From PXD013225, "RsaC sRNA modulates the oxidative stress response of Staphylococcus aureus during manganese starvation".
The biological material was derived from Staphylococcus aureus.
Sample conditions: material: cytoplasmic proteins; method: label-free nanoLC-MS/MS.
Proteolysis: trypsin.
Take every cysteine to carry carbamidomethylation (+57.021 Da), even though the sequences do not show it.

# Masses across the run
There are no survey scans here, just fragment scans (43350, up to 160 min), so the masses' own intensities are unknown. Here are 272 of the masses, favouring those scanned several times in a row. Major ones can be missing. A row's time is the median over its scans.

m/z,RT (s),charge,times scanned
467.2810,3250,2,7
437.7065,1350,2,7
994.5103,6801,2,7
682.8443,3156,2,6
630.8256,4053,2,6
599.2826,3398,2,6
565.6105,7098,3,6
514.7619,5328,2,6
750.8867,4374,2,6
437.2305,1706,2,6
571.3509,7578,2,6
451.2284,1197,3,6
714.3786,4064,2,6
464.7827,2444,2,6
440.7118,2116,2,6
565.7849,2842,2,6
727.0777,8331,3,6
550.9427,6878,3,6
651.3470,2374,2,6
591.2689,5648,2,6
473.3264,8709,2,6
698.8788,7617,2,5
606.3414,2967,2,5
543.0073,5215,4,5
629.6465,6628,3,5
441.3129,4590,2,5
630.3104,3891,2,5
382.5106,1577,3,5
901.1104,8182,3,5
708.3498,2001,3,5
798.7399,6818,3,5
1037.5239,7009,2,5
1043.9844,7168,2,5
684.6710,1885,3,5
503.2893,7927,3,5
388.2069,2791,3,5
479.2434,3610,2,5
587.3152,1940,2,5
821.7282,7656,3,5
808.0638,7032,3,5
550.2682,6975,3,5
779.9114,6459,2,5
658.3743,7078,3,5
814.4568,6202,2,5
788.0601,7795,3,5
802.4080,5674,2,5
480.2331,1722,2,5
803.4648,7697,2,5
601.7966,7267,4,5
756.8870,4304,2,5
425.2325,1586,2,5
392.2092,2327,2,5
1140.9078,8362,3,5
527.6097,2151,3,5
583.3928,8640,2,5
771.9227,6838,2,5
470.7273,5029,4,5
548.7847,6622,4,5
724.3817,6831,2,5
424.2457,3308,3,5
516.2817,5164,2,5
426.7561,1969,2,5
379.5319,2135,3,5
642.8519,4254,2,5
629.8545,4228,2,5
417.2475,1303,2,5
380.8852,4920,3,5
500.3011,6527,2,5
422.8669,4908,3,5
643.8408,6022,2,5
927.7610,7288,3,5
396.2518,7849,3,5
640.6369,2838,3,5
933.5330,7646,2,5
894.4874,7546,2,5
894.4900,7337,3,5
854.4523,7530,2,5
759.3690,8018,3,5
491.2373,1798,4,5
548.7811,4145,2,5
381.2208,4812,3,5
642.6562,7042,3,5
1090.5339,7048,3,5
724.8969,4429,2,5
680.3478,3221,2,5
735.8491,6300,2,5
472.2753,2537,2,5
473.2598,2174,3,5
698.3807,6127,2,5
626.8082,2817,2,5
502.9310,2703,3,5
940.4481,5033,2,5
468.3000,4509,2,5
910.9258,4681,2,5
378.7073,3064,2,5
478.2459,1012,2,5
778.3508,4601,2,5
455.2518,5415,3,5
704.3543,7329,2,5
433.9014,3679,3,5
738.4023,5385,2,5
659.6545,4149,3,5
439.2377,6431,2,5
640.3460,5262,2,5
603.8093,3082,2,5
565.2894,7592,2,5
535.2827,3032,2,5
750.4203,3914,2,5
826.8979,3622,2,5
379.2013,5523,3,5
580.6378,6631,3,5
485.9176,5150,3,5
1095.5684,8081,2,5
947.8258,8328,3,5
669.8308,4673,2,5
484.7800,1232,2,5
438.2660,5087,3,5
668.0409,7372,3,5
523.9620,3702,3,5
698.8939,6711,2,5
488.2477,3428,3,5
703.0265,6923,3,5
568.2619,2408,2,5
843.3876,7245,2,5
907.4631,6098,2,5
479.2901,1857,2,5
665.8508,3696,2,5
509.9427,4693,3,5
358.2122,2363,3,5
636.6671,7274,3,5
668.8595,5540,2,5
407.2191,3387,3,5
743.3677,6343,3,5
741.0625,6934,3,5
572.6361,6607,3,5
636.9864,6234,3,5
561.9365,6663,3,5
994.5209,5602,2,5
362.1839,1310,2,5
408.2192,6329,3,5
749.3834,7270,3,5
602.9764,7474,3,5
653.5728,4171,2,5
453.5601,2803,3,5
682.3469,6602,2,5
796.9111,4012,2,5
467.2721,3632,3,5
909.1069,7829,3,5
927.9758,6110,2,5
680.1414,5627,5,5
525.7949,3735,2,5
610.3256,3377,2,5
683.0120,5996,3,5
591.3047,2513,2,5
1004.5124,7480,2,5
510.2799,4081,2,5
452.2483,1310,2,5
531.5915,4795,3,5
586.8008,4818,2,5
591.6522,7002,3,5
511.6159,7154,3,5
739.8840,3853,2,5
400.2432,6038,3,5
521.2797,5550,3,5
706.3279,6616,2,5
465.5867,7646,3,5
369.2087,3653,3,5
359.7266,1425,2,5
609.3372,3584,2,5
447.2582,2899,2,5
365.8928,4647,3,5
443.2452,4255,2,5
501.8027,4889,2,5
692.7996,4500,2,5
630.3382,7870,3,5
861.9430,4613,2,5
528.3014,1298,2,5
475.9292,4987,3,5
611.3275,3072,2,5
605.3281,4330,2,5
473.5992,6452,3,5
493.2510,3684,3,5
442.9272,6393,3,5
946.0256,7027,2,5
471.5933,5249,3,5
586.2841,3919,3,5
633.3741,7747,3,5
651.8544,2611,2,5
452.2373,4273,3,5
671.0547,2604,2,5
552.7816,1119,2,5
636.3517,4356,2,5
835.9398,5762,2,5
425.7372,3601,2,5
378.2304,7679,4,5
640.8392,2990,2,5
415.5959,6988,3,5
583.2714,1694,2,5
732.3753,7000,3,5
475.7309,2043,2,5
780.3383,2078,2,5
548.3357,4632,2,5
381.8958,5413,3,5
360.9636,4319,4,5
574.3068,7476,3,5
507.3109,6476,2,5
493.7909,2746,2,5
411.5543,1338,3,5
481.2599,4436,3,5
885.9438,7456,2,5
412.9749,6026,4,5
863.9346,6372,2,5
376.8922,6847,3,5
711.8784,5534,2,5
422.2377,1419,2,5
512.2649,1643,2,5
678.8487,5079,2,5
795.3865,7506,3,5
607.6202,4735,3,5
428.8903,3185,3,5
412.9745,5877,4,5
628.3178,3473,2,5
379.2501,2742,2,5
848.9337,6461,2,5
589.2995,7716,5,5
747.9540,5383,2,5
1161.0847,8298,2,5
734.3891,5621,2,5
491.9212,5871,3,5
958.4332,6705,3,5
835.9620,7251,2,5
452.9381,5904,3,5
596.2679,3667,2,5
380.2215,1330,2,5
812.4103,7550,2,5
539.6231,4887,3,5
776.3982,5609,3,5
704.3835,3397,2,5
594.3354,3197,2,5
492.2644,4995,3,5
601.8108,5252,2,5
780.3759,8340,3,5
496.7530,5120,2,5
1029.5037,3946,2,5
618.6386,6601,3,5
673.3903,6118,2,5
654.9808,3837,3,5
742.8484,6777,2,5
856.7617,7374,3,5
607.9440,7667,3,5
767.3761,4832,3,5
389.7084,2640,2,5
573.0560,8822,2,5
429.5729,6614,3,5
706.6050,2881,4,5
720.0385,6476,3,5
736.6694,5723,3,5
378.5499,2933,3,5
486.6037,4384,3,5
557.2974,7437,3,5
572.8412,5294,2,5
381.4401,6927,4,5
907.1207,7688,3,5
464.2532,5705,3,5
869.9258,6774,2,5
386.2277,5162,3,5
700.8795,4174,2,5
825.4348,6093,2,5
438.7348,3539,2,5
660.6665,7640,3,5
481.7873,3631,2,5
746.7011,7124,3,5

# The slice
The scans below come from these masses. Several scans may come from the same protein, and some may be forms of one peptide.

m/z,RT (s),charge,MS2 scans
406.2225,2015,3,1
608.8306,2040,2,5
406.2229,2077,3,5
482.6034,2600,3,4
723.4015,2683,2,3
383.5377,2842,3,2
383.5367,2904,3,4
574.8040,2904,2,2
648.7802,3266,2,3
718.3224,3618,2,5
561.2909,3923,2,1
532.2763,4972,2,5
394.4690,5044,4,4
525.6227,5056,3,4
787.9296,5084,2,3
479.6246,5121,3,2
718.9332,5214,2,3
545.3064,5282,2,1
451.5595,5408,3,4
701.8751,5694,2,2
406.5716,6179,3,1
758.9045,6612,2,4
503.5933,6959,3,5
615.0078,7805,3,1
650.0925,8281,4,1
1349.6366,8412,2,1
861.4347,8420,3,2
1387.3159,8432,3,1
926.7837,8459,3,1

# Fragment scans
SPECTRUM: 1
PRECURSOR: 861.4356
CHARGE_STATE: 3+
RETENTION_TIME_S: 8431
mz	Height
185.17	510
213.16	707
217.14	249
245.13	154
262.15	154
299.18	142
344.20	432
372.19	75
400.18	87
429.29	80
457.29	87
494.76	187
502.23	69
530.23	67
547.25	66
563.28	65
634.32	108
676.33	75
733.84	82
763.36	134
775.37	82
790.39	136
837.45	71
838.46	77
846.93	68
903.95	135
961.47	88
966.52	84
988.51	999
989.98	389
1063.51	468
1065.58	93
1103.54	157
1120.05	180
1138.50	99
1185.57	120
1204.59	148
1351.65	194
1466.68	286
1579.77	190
Candidate: LVMLFGDNLLDFTDPKEATAESR, probability 99%
Assignments:
y2	262.15
y5	563.28
y6	634.32
y7	763.36
y9	988.51
y9++	494.76
y10	1103.54
y11	1204.59
y12	1351.65
y12++	676.33
y13	1466.68
y13++	733.84
y14	1579.77
y14++	790.39
y15++	846.93
y16++	903.95
y17++	961.47
y18++	989.98
y19++	1063.51
y20++	1120.05
y21++	1185.57
b2	213.16
b3	344.20
b4	457.29
a2	185.17
a4	429.29
internal ML-CO	217.14
internal ML	245.13
internal GDNL	400.18

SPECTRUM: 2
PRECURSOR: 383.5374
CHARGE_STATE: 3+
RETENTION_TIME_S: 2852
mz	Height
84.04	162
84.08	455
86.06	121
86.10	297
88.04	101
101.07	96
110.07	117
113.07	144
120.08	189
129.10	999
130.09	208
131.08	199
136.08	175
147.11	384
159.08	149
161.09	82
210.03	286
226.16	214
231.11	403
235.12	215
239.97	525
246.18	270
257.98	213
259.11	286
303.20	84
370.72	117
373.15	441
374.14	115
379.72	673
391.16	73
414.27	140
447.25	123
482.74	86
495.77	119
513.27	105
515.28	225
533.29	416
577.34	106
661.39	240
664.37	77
Candidate: QFDPKTGEVK, probability 99%
Assignments:
y1	147.11
y2	246.18
y5	533.29
y6	661.39
y7++	379.72
b3	391.16
y1-H2O	129.10
y1-NH3	130.09
y5-H2O	515.28
y7-H2O++	370.72
b2-NH3	259.11
b3-H2O	373.15
a1	101.07
internal PKTGE	513.27
imm. E-H2O	84.04
imm. K-NH3	84.08
imm. D	88.04
imm. F	120.08

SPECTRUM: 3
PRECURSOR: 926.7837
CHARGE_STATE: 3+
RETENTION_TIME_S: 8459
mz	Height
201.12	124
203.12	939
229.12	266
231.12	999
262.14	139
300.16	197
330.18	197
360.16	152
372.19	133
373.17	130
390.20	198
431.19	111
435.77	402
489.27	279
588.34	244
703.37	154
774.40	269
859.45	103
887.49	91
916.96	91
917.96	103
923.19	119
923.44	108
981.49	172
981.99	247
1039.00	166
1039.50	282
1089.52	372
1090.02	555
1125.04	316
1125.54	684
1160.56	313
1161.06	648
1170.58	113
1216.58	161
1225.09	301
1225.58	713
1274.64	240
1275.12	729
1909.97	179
Candidate: VMVEAATDEDAERFAQQIADVVQDK, probability 99%
Assignments:
y2	262.14
y3	390.20
y4	489.27
y5	588.34
y6	703.37
y7	774.40
y8	887.49
y15++	859.45
y16++	916.96
y17++	981.49
y18++	1039.00
y19++	1089.52
y20++	1125.04
y21++	1160.56
b2	231.12
b3	330.18
y3-H2O	372.19
y3-NH3	373.17
y22-NH3++	1216.58
a2	203.12
internal VE-CO	201.12
internal VE	229.12
internal VEA	300.16
internal MVE	360.16
y17++ 13C	981.99
y18++ 13C	1039.50
y19++ 13C	1090.02
y20++ 13C	1125.54
y21++ 13C	1161.06

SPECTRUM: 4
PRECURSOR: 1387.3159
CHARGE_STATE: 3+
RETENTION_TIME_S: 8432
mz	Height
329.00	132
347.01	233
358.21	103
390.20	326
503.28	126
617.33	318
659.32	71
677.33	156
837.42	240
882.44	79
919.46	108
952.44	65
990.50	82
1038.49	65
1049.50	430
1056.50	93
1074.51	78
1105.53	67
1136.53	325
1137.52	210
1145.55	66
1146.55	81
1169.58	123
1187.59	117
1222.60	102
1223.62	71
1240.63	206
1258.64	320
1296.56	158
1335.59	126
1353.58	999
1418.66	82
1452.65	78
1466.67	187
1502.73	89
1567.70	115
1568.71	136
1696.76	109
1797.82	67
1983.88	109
Candidate: IALDGANGSTSSLAPFLFGDLEADTETIGCSPDGYNINEK, probability 90%
Assignments:
y3	390.20
y4	503.28
y5	617.33
y7	837.42
y8	952.44
y9	1049.50
y10	1136.53
y11	1296.56
y12	1353.58
y13	1466.67
y14	1567.70
y15	1696.76
y16	1797.82
y18	1983.88
b12	1074.51
b13	1187.59
b14	1258.64
y12-H2O	1335.59
b10-H2O	882.44
b12-H2O	1056.50
b13-H2O	1169.58
b14-H2O	1240.63
internal PFL	358.21
internal PFLFGD	677.33
y14 13C	1568.71

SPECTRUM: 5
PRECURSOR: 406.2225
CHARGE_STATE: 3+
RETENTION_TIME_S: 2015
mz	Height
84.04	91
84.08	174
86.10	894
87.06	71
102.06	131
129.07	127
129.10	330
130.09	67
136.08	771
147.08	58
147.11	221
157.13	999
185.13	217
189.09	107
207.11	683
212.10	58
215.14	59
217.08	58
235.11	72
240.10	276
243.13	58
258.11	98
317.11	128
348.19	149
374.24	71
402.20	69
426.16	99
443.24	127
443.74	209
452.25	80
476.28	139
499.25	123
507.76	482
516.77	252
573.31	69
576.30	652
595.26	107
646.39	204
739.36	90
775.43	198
Candidate: ALEQEGIKSNK, probability 99%
Assignments:
y1	147.11
y3	348.19
y4	476.28
y6	646.39
y7	775.43
y8++	452.25
y9++	516.77
y10++	573.31
b2	185.13
y1-H2O	129.10
y1-NH3	130.09
y8-H2O++	443.24
y8-NH3++	443.74
y9-H2O++	507.76
a2	157.13
internal LE-CO	215.14
internal EQ-H2O	240.10
internal LE	243.13
internal EQ	258.11
imm. E-H2O	84.04
imm. K-NH3	84.08
imm. L/I	86.10
imm. N	87.06
imm. E	102.06

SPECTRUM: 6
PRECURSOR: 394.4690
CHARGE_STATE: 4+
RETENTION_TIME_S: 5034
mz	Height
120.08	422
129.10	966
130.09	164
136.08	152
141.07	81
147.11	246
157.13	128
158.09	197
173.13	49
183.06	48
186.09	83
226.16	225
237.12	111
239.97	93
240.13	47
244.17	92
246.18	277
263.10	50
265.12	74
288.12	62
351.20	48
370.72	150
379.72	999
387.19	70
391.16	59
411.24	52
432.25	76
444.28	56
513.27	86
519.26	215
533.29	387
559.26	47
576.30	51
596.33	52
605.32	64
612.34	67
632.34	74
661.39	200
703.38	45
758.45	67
Relative to scan 2, this peptide measures about 426.26 Da heavier. Recurring here: scan 2's y1, y2, y5, y6 and y7++.
Candidate: NAIKQFDPKTGEVK, probability 99%
Assignments:
y1	147.11
y2	246.18
y4	432.25
y5	533.29
y6	661.39
y7	758.45
y7++	379.72
b2	186.09
y1-H2O	129.10
y1-NH3	130.09
y7-H2O++	370.72
a2	158.09
internal PK	226.16
internal FD	263.10
internal TGE	288.12
internal TGEV	387.19
internal QFD	391.16
internal PKTGE	513.27
internal KQFD	519.26
internal PKTGEV	612.34
imm. F	120.08

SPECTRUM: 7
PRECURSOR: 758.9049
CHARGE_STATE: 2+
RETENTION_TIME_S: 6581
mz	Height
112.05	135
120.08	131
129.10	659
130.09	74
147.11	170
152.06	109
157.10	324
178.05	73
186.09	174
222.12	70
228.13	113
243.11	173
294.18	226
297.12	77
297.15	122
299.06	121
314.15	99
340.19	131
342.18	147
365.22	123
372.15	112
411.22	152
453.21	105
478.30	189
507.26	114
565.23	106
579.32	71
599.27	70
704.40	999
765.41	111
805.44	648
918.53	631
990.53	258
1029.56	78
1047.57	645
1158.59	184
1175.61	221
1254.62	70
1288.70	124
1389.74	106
Candidate: GVANQELTPELAFK, probability 99%
Assignments:
y1	147.11
y2	294.18
y3	365.22
y4	478.30
y6	704.40
y7	805.44
y8	918.53
y9	1047.57
b2	157.10
b3	228.13
b4	342.18
b6	599.27
y1-NH3	130.09
y9-H2O	1029.56
y10-NH3	1158.59
y10-H2O++	579.32
b5-NH3	453.21
a2	129.10
internal AN	186.09
internal NQ	243.11
internal ANQ	314.15
internal PEL	340.19
internal NQE	372.15
internal PELA	411.22
imm. F	120.08

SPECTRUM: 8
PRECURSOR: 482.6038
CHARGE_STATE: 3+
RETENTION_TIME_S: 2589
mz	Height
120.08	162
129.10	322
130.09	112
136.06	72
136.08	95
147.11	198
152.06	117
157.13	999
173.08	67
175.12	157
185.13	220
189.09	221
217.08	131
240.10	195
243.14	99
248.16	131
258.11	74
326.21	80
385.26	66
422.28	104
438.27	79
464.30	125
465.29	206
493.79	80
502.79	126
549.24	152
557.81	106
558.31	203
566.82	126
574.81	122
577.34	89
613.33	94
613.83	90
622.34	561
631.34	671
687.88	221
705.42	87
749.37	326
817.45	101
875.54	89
Relative to scan 5, this peptide measures about 229.14 Da heavier. Recurring here: that scan's b2 and y1. Shifted by that mass, divided by the ion's charge: scan 5's y3 to 577.34 (y5 here), y4 to 705.42 (y6 here), y6 to 875.54 (y8 here), y8++ to 566.82 (y10++ here), y9++ to 631.34 (y11++ here).
Candidate: ALEQEGIKSNKTK, probability 99%
Assignments:
y1	147.11
y2	248.16
y5	577.34
y6	705.42
y8	875.54
y8++	438.27
y9++	502.79
y10++	566.82
y11++	631.34
y12++	687.88
b2	185.13
y1-H2O	129.10
y1-NH3	130.09
y9-H2O++	493.79
y10-H2O++	557.81
y10-NH3++	558.31
y11-H2O++	622.34
a2	157.13
internal EQ-H2O	240.10
internal LE	243.14
internal EQ	258.11

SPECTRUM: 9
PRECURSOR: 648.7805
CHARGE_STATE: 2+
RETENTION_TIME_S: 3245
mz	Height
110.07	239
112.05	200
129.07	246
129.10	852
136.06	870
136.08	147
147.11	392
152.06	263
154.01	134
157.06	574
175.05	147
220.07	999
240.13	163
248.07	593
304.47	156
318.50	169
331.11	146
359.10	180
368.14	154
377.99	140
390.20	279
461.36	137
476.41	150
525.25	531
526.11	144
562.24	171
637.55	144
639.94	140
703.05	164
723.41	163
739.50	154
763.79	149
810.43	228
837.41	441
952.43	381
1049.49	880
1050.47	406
Compared with scan 4, the neutral mass is about 2863.38 Da lighter. Recurring here: scan 4's y3, y7, y8 and y9.
Candidate: CSPDGYNINEK, probability 99%
Assignments:
y1	147.11
y3	390.20
y7	837.41
y8	952.43
y9	1049.49
y9++	525.25
b2	248.07
y1-H2O	129.10
a2	220.07
imm. Y	136.08

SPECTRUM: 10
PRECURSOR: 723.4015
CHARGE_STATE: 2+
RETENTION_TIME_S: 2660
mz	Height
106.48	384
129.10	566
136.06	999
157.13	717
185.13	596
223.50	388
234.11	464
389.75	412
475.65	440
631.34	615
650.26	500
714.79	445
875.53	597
Same neutral mass as scan 8, at another charge. Recurring here: that scan's b2, y8 and y11++.
Candidate: ALEQEGIKSNKTK, probability 60%
Assignments:
y8	875.53
y11++	631.34
b2	185.13
y1-H2O	129.10
a2	157.13

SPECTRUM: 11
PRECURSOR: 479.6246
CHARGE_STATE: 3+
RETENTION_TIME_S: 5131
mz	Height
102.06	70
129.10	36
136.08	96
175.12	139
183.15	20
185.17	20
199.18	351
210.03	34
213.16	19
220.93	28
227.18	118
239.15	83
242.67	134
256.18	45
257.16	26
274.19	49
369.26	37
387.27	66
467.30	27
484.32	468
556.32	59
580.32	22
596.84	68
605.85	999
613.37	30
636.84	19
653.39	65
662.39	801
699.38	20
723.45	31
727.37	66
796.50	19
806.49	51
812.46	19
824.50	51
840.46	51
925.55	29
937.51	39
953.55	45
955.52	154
Candidate: ILVRPSGTEPLVR, probability 99%
Assignments:
y1	175.12
y2	274.19
y3	387.27
y4	484.32
y4++	242.67
y5	613.37
y9	955.52
y10++	556.32
y11++	605.85
y12++	662.39
b2	227.18
b7	723.45
b8	824.50
b9	953.55
y2-H2O	256.18
y2-NH3	257.16
y3-H2O	369.26
y4-NH3	467.30
y8-H2O	840.46
y9-H2O	937.51
y11-H2O++	596.84
y12-H2O++	653.39
b8-H2O	806.49
a2	199.18
a8	796.50
a9	925.55
internal LV-CO	185.17
internal LV	213.16
imm. E	102.06

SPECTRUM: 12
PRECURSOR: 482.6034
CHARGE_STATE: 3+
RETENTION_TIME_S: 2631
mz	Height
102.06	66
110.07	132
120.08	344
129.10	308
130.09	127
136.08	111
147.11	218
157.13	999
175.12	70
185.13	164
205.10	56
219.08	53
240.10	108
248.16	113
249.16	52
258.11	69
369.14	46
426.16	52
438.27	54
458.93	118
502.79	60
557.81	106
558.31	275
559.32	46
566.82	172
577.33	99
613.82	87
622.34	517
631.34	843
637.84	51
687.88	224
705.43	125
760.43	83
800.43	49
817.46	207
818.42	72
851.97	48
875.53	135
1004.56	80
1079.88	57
Same precursor as scan 8. Shared peaks include that scan's y5, y6, y8, y8++, y9++, y10++, y11++ and y12++.
Candidate: ALEQEGIKSNKTK, probability 99%
Assignments:
y1	147.11
y2	248.16
y5	577.33
y6	705.43
y8	875.53
y8++	438.27
y9++	502.79
y10++	566.82
y11++	631.34
y12++	687.88
y12+++	458.93
b2	185.13
y1-H2O	129.10
y1-NH3	130.09
y5-H2O	559.32
y10-H2O++	557.81
y10-NH3++	558.31
y11-H2O++	622.34
a2	157.13
internal EQ-H2O	240.10
internal EQ	258.11
imm. E	102.06

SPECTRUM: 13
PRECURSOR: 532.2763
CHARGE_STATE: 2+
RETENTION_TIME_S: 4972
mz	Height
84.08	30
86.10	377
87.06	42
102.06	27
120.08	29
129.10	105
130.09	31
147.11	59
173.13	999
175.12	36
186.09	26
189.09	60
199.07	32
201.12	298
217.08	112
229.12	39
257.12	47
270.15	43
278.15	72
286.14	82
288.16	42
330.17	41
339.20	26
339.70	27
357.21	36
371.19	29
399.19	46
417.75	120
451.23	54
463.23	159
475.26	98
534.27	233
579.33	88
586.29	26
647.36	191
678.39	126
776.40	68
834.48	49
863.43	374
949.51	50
Candidate: SLSELAGQMK, probability 99%
Assignments:
y1	147.11
y2	278.15
y4	463.23
y5	534.27
y6	647.36
y7	776.40
y8	863.43
b2	201.12
b3	288.16
y1-H2O	129.10
y1-NH3	130.09
b3-H2O	270.15
b4-H2O	399.19
a2	173.13
internal GQ	186.09
internal SE-CO	189.09
internal SE-H2O	199.07
internal SE	217.08
internal AGQ	257.12
internal LSE	330.17
internal ELAG	371.19
imm. K-NH3	84.08
imm. L/I	86.10
imm. E	102.06

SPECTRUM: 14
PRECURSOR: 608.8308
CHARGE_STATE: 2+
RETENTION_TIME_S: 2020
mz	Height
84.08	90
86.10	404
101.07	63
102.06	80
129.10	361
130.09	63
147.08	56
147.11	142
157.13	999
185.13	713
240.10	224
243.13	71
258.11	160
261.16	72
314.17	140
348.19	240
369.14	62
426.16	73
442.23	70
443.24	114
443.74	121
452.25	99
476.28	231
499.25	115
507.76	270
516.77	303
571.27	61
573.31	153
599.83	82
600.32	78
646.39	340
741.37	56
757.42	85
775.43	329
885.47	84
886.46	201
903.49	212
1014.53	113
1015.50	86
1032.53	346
The same neutral mass as scan 5, in a different charge state and at about the same time. Recurring here: scan 5's y1, y3, y4, y6, y7, y8++, y9++ and y10++.
Candidate: ALEQEGIKSNK, probability 99%
Assignments:
y1	147.11
y2	261.16
y3	348.19
y4	476.28
y6	646.39
y7	775.43
y8	903.49
y8++	452.25
y9	1032.53
y9++	516.77
y10++	573.31
b2	185.13
b3	314.17
b4	442.23
b5	571.27
y1-H2O	129.10
y1-NH3	130.09
y7-H2O	757.42
y8-H2O	885.47
y8-NH3	886.46
y8-H2O++	443.24
y8-NH3++	443.74
y9-H2O	1014.53
y9-NH3	1015.50
y9-H2O++	507.76
a2	157.13
p-H2O++	599.83
p-NH3++	600.32
internal EQ-H2O	240.10
internal LE	243.13
internal EQ	258.11
imm. K-NH3	84.08
imm. L/I	86.10
imm. Q	101.07
imm. E	102.06

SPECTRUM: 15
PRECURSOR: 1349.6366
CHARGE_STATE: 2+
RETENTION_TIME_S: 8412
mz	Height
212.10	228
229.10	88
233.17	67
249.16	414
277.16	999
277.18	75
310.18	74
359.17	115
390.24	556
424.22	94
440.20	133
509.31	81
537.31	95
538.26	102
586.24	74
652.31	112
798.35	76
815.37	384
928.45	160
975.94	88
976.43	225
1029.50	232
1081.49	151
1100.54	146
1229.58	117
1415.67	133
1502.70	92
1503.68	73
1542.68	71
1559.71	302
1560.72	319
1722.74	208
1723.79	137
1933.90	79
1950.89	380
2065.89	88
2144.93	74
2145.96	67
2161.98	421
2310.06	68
Candidate: YIIFPNPMYGSWEATIYNNNYK, probability 99%
Assignments:
y2	310.18
y3	424.22
y4	538.26
y5	652.31
y6	815.37
y7	928.45
y8	1029.50
y9	1100.54
y10	1229.58
y11	1415.67
y12	1502.70
y13	1559.71
y16++	975.94
y18	2161.98
y18++	1081.49
b2	277.16
b3	390.24
b4	537.31
y6-NH3	798.35
y13-NH3	1542.68
y18-NH3	2144.93
a2	249.16
a4	509.31
internal PN	212.10
internal PM	229.10
internal FPN	359.17
internal PNPM	440.20
y13 13C	1560.72

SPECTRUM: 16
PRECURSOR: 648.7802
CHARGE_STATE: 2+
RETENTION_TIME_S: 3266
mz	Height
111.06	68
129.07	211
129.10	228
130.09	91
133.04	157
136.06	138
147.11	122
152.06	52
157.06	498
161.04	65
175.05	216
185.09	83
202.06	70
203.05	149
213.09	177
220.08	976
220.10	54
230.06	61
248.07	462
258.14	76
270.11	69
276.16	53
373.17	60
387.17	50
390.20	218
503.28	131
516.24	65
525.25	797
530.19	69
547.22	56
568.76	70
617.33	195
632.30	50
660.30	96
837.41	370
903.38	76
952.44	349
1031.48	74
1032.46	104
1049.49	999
Same precursor as scan 9 and at about the same time. Recurring here: that scan's b2, y1, y3, y7, y8, y9 and y9++.
Candidate: CSPDGYNINEK, probability 99%
Assignments:
y1	147.11
y2	276.16
y3	390.20
y4	503.28
y5	617.33
y7	837.41
y8	952.44
y9	1049.49
y9++	525.25
y10++	568.76
b2	248.07
y1-H2O	129.10
y1-NH3	130.09
y2-H2O	258.14
y3-NH3	373.17
y9-H2O	1031.48
y9-NH3	1032.46
y9-H2O++	516.24
b2-H2O	230.06
a1	133.04
a2	220.08
internal SP	185.09
internal PD	213.09
internal PDG	270.11
internal PDGYN	547.22
internal PDGYNI	660.30

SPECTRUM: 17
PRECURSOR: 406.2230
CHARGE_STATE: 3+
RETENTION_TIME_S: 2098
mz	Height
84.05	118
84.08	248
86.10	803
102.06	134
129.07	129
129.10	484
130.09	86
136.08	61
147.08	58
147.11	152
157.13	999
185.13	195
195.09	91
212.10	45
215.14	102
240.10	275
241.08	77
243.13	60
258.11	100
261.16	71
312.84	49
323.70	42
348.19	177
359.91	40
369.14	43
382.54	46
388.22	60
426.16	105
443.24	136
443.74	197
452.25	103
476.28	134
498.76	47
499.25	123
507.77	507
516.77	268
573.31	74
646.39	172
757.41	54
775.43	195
Same neutral mass as scan 14, in a different charge state. Recurring here: scan 14's y2, y3, y4, y6, y7, y8++, y9++ and y10++.
Candidate: ALEQEGIKSNK, probability 99%
Assignments:
y1	147.11
y2	261.16
y3	348.19
y4	476.28
y6	646.39
y6++	323.70
y7	775.43
y7++	388.22
y8++	452.25
y9++	516.77
y10++	573.31
y10+++	382.54
b2	185.13
y1-H2O	129.10
y1-NH3	130.09
y7-H2O	757.41
y8-H2O++	443.24
y8-NH3++	443.74
y9-H2O++	507.77
a2	157.13
internal LE-CO	215.14
internal EQ-H2O	240.10
internal LE	243.13
internal EQ	258.11
imm. E-H2O	84.05
imm. K-NH3	84.08
imm. L/I	86.10
imm. E	102.06

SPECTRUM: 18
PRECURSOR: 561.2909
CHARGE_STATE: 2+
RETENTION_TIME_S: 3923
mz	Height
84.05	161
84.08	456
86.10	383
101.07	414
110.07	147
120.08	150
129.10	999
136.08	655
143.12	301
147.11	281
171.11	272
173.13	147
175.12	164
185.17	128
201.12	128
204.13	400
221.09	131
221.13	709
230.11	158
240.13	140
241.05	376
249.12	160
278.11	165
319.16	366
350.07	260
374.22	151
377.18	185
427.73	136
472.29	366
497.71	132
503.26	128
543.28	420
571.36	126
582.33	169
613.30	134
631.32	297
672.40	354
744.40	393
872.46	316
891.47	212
Candidate: TFQLQEAQR as its M+1 isotope, probability 90%
Assignments:
y1	175.12
y3	374.22
y4	503.26
y5	631.32
y6	744.40
y7	872.46
b2	249.12
b3	377.18
y7-H2O++	427.73
a2	221.13
imm. E-H2O	84.05
imm. L/I	86.10
imm. Q	101.07
imm. F	120.08

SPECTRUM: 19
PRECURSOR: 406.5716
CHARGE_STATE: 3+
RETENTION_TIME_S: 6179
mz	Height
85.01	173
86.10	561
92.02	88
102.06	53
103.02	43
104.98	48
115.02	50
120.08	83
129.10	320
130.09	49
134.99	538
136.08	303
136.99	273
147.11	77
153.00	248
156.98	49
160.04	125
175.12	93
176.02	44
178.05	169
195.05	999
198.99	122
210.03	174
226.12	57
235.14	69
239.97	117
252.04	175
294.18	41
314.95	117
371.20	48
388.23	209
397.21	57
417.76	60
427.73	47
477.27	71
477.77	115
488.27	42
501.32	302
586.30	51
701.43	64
Candidate: KYPQSLINVR, probability 90%
Assignments:
y1	175.12
y3	388.23
y4	501.32
y6	701.43
y3-NH3	371.20
b5-H2O	586.30
imm. L/I	86.10
imm. Y	136.08

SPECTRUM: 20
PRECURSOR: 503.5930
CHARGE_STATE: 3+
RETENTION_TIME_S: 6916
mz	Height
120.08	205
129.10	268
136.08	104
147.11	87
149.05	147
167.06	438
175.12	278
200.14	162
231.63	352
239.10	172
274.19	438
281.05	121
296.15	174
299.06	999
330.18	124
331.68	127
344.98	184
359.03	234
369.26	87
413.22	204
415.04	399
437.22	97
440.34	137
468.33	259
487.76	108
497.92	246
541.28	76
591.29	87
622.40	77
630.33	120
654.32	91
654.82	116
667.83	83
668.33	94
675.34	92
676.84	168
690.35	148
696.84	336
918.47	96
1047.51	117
Candidate: VGDRYVVEEMRR, probability 99%
Assignments:
y1	175.12
y3++	231.63
y4++	296.15
y8++	541.28
y9+++	413.22
y10++	676.84
b5	591.29
b6	690.35
b8	918.47
b9	1047.51
b11++	667.83
y10-NH3++	668.33
y11-NH3++	696.84
a2	129.10
p-NH3+++	497.92
imm. Y	136.08

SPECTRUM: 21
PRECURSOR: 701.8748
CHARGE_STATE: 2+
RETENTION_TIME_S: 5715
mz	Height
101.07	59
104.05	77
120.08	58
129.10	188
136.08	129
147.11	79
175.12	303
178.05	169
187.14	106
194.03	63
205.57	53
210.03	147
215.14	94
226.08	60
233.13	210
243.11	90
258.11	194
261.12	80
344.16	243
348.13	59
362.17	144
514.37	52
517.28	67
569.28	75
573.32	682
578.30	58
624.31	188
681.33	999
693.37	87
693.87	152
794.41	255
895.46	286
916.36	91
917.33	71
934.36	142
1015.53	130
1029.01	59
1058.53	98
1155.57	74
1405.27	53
Candidate: none found

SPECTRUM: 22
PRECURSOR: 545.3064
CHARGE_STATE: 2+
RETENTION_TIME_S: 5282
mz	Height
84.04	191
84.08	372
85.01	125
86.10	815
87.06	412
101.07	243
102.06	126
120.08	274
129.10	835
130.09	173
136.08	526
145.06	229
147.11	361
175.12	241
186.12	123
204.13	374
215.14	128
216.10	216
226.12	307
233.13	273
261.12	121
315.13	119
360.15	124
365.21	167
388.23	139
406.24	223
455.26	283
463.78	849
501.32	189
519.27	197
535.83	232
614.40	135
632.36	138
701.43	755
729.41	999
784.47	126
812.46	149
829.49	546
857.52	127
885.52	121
Relative to scan 19, the neutral mass is about 128.09 Da lighter. Recurring here: scan 19's y1, y3, y4 and y6.
Candidate: YPQSLINVR, probability 99%
Assignments:
y1	175.12
y3	388.23
y4	501.32
y5	614.40
y6	701.43
y7	829.49
y8++	463.78
b2	261.12
y7-NH3	812.46
y7-H2O++	406.24
y8-NH3++	455.26
a2	233.13
internal QS	216.10
internal PQ	226.12
imm. Q-NH3	84.04
imm. L/I	86.10
imm. N	87.06
imm. Q	101.07
imm. Y	136.08

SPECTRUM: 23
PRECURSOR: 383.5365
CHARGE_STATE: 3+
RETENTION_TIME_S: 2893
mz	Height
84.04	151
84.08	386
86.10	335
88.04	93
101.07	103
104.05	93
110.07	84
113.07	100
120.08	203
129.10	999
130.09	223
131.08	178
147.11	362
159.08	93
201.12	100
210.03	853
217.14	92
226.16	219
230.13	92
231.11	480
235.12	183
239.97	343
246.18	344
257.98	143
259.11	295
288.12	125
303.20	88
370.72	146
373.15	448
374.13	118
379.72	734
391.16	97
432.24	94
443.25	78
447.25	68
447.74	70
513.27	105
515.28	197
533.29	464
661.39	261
Same precursor as scan 2. Shared peaks include that scan's b3, y1, y2, y5, y6 and y7++.
Candidate: QFDPKTGEVK, probability 99%
Assignments:
y1	147.11
y2	246.18
y4	432.24
y5	533.29
y6	661.39
y7++	379.72
b3	391.16
y1-H2O	129.10
y1-NH3	130.09
y5-H2O	515.28
y7-H2O++	370.72
b2-NH3	259.11
b3-H2O	373.15
b3-NH3	374.13
a1	101.07
internal TG-CO	131.08
internal TG	159.08
internal PK	226.16
internal TGE	288.12
internal PKTGE	513.27
imm. E-H2O	84.04
imm. K-NH3	84.08
imm. D	88.04
imm. F	120.08

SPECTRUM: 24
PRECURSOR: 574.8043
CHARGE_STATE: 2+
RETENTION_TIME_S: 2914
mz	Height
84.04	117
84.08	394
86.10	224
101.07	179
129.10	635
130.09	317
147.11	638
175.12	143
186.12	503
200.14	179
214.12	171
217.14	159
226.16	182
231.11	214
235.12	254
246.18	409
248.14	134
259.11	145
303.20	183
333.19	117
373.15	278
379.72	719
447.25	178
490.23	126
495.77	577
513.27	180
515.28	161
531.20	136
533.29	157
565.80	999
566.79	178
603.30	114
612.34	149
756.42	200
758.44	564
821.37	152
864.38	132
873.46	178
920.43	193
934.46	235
Same neutral mass as scan 2, in a different charge state. Shared peaks include scan 2's y1, y2, y5 and y7++.
Candidate: QFDPKTGEVK, probability 90%
Assignments:
y1	147.11
y2	246.18
y5	533.29
y7	758.44
y7++	379.72
y8	873.46
y1-H2O	129.10
y1-NH3	130.09
y5-H2O	515.28
b2-NH3	259.11
b3-H2O	373.15
a1	101.07
a2	248.14
p-H2O++	565.80
internal PK	226.16
internal PKTGE	513.27
internal PKTGEV	612.34
imm. E-H2O	84.04
imm. K-NH3	84.08

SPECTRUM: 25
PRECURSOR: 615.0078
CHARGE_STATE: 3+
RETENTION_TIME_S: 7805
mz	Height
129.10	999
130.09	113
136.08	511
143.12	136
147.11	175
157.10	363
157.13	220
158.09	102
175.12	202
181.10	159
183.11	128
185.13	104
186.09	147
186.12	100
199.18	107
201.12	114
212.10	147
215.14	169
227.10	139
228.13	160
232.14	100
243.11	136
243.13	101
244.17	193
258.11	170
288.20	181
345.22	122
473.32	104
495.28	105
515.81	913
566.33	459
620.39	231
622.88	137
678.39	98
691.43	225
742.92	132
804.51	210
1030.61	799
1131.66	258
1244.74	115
Compared with scan 7, the neutral mass is about 326.21 Da heavier. The peaks in common include scan 7's b2 and b3. Shifted by that mass: scan 7's y1 to 473.32 (y4 here), y2 to 620.39 (y5 here), y3 to 691.43 (y6 here), y4 to 804.51 (y7 here), y6 to 1030.61 (y9 here).
Candidate: GVANQELTPELAFKLGR, probability 99%
Assignments:
y1	175.12
y2	232.14
y3	345.22
y4	473.32
y5	620.39
y6	691.43
y7	804.51
y9	1030.61
y9++	515.81
y10	1131.66
y10++	566.33
y11	1244.74
y11++	622.88
b2	157.10
b3	228.13
y1-NH3	158.09
y12-H2O++	678.39
a2	129.10
internal LA-CO	157.13
internal LA	185.13
internal AN	186.09
internal LT	215.14
internal PE	227.10
internal NQ	243.11
internal EL	243.13
internal QE	258.11

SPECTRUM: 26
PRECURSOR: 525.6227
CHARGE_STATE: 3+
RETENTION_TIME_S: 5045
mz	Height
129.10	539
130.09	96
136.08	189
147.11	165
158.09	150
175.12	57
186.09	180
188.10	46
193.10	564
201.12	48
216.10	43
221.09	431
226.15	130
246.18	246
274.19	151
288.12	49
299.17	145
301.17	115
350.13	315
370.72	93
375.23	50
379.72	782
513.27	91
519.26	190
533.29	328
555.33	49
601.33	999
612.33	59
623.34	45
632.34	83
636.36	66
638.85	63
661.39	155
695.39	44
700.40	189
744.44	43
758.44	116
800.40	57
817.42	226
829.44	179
Same neutral mass as scan 6, in a different charge state and at about the same time. The peaks in common include scan 6's b2, y1, y2, y5, y6, y7 and y7++.
Candidate: NAIKQFDPKTGEVK, probability 99%
Assignments:
y1	147.11
y2	246.18
y5	533.29
y6	661.39
y7	758.44
y7++	379.72
y11++	638.85
y12++	695.39
b2	186.09
b3	299.17
b5	555.33
b7	817.42
y1-H2O	129.10
y1-NH3	130.09
y7-H2O++	370.72
b7-NH3	800.40
a2	158.09
internal TGE	288.12
internal PKTGE	513.27
internal KQFD	519.26
internal PKTGEV	612.33

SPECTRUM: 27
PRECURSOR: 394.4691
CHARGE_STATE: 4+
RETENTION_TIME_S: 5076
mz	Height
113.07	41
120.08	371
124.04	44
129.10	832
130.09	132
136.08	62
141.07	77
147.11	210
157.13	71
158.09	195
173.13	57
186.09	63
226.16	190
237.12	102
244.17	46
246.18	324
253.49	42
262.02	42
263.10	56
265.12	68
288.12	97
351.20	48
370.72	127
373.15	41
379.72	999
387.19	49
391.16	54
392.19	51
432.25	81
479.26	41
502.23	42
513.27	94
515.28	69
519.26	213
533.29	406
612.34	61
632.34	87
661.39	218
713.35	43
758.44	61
The same precursor as scan 6. Recurring here: that scan's b2, y1, y2, y4, y5, y6, y7 and y7++.
Candidate: NAIKQFDPKTGEVK, probability 99%
Assignments:
y1	147.11
y2	246.18
y4	432.25
y5	533.29
y6	661.39
y7	758.44
y7++	379.72
y7+++	253.49
b2	186.09
y1-H2O	129.10
y1-NH3	130.09
y5-H2O	515.28
y7-H2O++	370.72
a2	158.09
internal PK	226.16
internal FD	263.10
internal TGE	288.12
internal TGEV	387.19
internal QFD	391.16
internal PKTGE	513.27
internal KQFD	519.26
internal PKTGEV	612.34
imm. F	120.08

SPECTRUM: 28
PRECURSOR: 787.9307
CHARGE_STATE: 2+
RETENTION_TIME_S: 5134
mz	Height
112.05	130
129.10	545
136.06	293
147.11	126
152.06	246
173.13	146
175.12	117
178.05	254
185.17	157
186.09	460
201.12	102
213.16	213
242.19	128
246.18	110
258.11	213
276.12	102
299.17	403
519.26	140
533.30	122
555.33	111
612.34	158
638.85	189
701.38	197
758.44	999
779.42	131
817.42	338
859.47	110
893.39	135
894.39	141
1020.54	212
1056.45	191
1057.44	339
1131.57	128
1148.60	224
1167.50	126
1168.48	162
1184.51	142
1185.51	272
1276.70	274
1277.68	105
Same neutral mass as scan 6, in a different charge state, but 2 min later. The peaks in common include scan 6's b2, y1, y2, y5 and y7.
Candidate: NAIKQFDPKTGEVK, probability 99%
Assignments:
y1	147.11
y2	246.18
y5	533.30
y7	758.44
y9	1020.54
y10	1148.60
y11	1276.70
y11++	638.85
b2	186.09
b3	299.17
b5	555.33
b7	817.42
y1-H2O	129.10
y10-NH3	1131.57
p-NH3++	779.42
internal IK	242.19
internal KQFD	519.26
internal PKTGEV	612.34

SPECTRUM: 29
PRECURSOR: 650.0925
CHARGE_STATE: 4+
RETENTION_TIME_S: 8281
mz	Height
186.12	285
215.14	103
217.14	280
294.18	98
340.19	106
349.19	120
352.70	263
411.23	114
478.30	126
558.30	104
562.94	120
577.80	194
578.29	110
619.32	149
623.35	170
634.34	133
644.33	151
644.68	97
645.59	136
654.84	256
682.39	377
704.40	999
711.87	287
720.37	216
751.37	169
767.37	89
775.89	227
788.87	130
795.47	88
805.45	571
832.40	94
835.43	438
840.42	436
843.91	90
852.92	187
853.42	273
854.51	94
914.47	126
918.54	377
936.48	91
Against scan 7, the neutral mass is about 1080.55 Da heavier. Shared peaks include that scan's y2, y4, y6, y7 and y8.
Candidate: GKYFGTDGVRGVANQELTPELAFK, probability 99%
Assignments:
y2	294.18
y4	478.30
y6	704.40
y6++	352.70
y7	805.45
y8	918.54
b2	186.12
b3	349.19
b12++	619.32
b13++	654.84
b14++	711.87
b15++	775.89
b16++	840.42
b15-NH3++	767.37
p-H2O++++	645.59
internal LT	215.14
internal PEL	340.19
internal PELA	411.23
internal PELAF	558.30

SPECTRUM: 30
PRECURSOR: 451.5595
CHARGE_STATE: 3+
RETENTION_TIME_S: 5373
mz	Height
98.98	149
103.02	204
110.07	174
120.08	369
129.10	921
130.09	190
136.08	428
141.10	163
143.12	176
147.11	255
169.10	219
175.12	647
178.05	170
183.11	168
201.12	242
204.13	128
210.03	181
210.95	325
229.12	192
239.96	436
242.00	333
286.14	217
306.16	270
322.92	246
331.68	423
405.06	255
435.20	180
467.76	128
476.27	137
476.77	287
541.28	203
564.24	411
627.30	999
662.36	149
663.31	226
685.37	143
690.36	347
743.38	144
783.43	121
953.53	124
Candidate: VGDRYVVEEMR, probability 99%
Assignments:
y1	175.12
y2	306.16
y3	435.20
y4	564.24
y5	663.31
y8++	541.28
y10++	627.30
b6	690.36
a2	129.10
a6	662.36
internal VE-CO	201.12
internal VE	229.12
imm. Y	136.08

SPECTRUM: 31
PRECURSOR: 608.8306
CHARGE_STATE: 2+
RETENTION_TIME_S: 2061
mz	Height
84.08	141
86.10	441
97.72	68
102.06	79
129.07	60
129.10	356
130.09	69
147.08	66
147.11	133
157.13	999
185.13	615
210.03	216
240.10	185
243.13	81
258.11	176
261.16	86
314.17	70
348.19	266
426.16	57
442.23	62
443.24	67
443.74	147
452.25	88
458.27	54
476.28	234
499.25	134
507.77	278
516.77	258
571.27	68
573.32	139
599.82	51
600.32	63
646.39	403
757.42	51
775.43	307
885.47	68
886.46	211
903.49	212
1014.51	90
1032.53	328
Same precursor as scan 14. Recurring here: scan 14's y4, y6, y7, y8, y8++, y9, y9++ and y10++.
Candidate: ALEQEGIKSNK, probability 99%
Assignments:
y1	147.11
y2	261.16
y3	348.19
y4	476.28
y6	646.39
y7	775.43
y8	903.49
y8++	452.25
y9	1032.53
y9++	516.77
y10++	573.32
b2	185.13
b3	314.17
b4	442.23
b5	571.27
y1-H2O	129.10
y1-NH3	130.09
y4-H2O	458.27
y7-H2O	757.42
y8-H2O	885.47
y8-NH3	886.46
y8-H2O++	443.24
y8-NH3++	443.74
y9-H2O++	507.77
a2	157.13
p-H2O++	599.82
p-NH3++	600.32
internal EQ-H2O	240.10
internal LE	243.13
internal EQ	258.11
imm. K-NH3	84.08
imm. L/I	86.10
imm. E	102.06

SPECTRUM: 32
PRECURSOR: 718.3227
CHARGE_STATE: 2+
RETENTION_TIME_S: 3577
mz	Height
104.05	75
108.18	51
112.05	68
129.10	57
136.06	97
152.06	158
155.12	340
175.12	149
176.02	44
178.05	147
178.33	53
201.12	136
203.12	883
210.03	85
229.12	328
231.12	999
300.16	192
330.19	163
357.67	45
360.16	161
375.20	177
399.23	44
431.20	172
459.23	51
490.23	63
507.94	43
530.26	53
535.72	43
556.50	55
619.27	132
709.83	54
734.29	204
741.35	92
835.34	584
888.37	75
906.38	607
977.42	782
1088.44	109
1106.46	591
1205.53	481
Candidate: VMVEAATDEDAER, probability 99%
Assignments:
y1	175.12
y3	375.20
y4	490.23
y5	619.27
y6	734.29
y7	835.34
y8	906.38
y9	977.42
y10	1106.46
y11	1205.53
b2	231.12
b3	330.19
b4	459.23
b5	530.26
y8-H2O	888.37
a2	203.12
internal VE-CO	201.12
internal VE	229.12
internal VEA	300.16
internal MVE	360.16
internal MVEA	431.20
imm. M	104.05

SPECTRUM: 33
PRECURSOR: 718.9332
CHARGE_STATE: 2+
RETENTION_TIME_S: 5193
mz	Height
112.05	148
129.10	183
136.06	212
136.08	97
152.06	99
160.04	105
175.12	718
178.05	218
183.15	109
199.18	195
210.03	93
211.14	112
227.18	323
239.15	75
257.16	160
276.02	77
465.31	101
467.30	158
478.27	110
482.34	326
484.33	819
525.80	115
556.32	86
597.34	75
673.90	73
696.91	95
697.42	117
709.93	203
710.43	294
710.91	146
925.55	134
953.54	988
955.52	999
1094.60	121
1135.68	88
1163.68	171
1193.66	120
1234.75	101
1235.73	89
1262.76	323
The same neutral mass as scan 11, at another charge. The peaks in common include that scan's b2, b9, y1, y4, y9 and y10++.
Candidate: ILVRPSGTEPLVR, probability 99%
Assignments:
y1	175.12
y4	484.33
y9	955.52
y9++	478.27
y10++	556.32
b2	227.18
b4	482.34
b9	953.54
b10++	525.80
b11	1163.68
b12	1262.76
y2-NH3	257.16
y4-NH3	467.30
y10-NH3	1094.60
y11-NH3	1193.66
y11-NH3++	597.34
b4-NH3	465.31
a2	199.18
a9	925.55
a11	1135.68
a12	1234.75
p-H2O++	709.93
p-NH3++	710.43
internal PL-CO	183.15
internal PL	211.14

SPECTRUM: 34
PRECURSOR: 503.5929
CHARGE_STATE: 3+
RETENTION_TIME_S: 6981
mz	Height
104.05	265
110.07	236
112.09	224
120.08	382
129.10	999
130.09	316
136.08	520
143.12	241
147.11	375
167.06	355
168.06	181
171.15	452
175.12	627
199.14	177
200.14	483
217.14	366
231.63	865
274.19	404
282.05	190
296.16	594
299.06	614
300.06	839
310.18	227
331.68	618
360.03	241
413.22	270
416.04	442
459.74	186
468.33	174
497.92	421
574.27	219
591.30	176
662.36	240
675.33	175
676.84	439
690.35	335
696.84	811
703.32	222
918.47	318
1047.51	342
The same precursor as scan 20. Recurring here: scan 20's b6, b8, b9, y1, y3++, y4++, y9+++ and y10++.
Candidate: VGDRYVVEEMRR, probability 99%
Assignments:
y1	175.12
y3++	231.63
y4++	296.16
y9+++	413.22
y10++	676.84
b5	591.30
b6	690.35
b8	918.47
b8++	459.74
b9	1047.51
y5-NH3	703.32
y11-NH3++	696.84
b5-NH3	574.27
a2	129.10
a6	662.36
p-NH3+++	497.92
internal VV-CO	171.15
internal VV	199.14
imm. M	104.05
imm. R-NH3	112.09
imm. Y	136.08

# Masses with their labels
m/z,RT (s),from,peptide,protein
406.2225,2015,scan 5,ALEQEGIKSNK,glmM
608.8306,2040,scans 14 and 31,ALEQEGIKSNK,glmM
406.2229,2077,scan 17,ALEQEGIKSNK,glmM
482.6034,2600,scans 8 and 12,ALEQEGIKSNKTK,glmM
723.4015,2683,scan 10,ALEQEGIKSNKTK (uncertain),"glmM, if the peptide is right"
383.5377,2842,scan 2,QFDPKTGEVK,Similar to outer membrane protein (A0A0H3JQ49)
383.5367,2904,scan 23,QFDPKTGEVK,Similar to outer membrane protein (A0A0H3JQ49)
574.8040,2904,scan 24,QFDPKTGEVK,Similar to outer membrane protein (A0A0H3JQ49)
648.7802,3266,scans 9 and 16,CSPDGYNINEK,glmM
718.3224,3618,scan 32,VMVEAATDEDAER,glmM
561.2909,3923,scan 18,TFQLQEAQR as its M+1 isotope,spx
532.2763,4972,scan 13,SLSELAGQMK,glmM
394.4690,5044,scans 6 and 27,NAIKQFDPKTGEVK,Similar to outer membrane protein (A0A0H3JQ49)
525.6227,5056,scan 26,NAIKQFDPKTGEVK,Similar to outer membrane protein (A0A0H3JQ49)
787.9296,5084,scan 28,NAIKQFDPKTGEVK,Similar to outer membrane protein (A0A0H3JQ49)
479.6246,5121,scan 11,ILVRPSGTEPLVR,glmM
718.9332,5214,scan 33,ILVRPSGTEPLVR,glmM
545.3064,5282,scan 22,YPQSLINVR,glmM
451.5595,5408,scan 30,VGDRYVVEEMR,glmM
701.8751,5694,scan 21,unlabelled,-
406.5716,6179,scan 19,KYPQSLINVR,glmM
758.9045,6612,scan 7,GVANQELTPELAFK,glmM
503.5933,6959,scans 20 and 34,VGDRYVVEEMRR,glmM
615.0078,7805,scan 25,GVANQELTPELAFKLGR,glmM
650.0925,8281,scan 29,GKYFGTDGVRGVANQELTPELAFK,glmM
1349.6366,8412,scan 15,YIIFPNPMYGSWEATIYNNNYK,Similar to outer membrane protein (A0A0H3JQ49)
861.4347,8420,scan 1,LVMLFGDNLLDFTDPKEATAESR,Similar to outer membrane protein (A0A0H3JQ49)
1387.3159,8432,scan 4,IALDGANGSTSSLAPFLFGDLEADTETIGCSPDGYNINEK,a variant or close relative of glmM
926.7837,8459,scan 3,VMVEAATDEDAERFAQQIADVVQDK,glmM

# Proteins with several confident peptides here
- Scans 1, 2, 6, 15, 23, 24, 26, 27 and 28: 4 peptides of Similar to outer membrane protein (SAV0307, A0A0H3JQ49). These scans cover residues 213-235, 250-271 and 283-296 of its 296 residues.
- Scans 3, 4, 5, 7, 8, 9, 11, 12, 13, 14, 16, 17, 19, 20, 22, 25, 29, 30, 31, 32, 33 and 34: 15 peptides of Phosphoglucosamine mutase (glmM, P65704) or of its close relatives. Scan 10 may belong here too.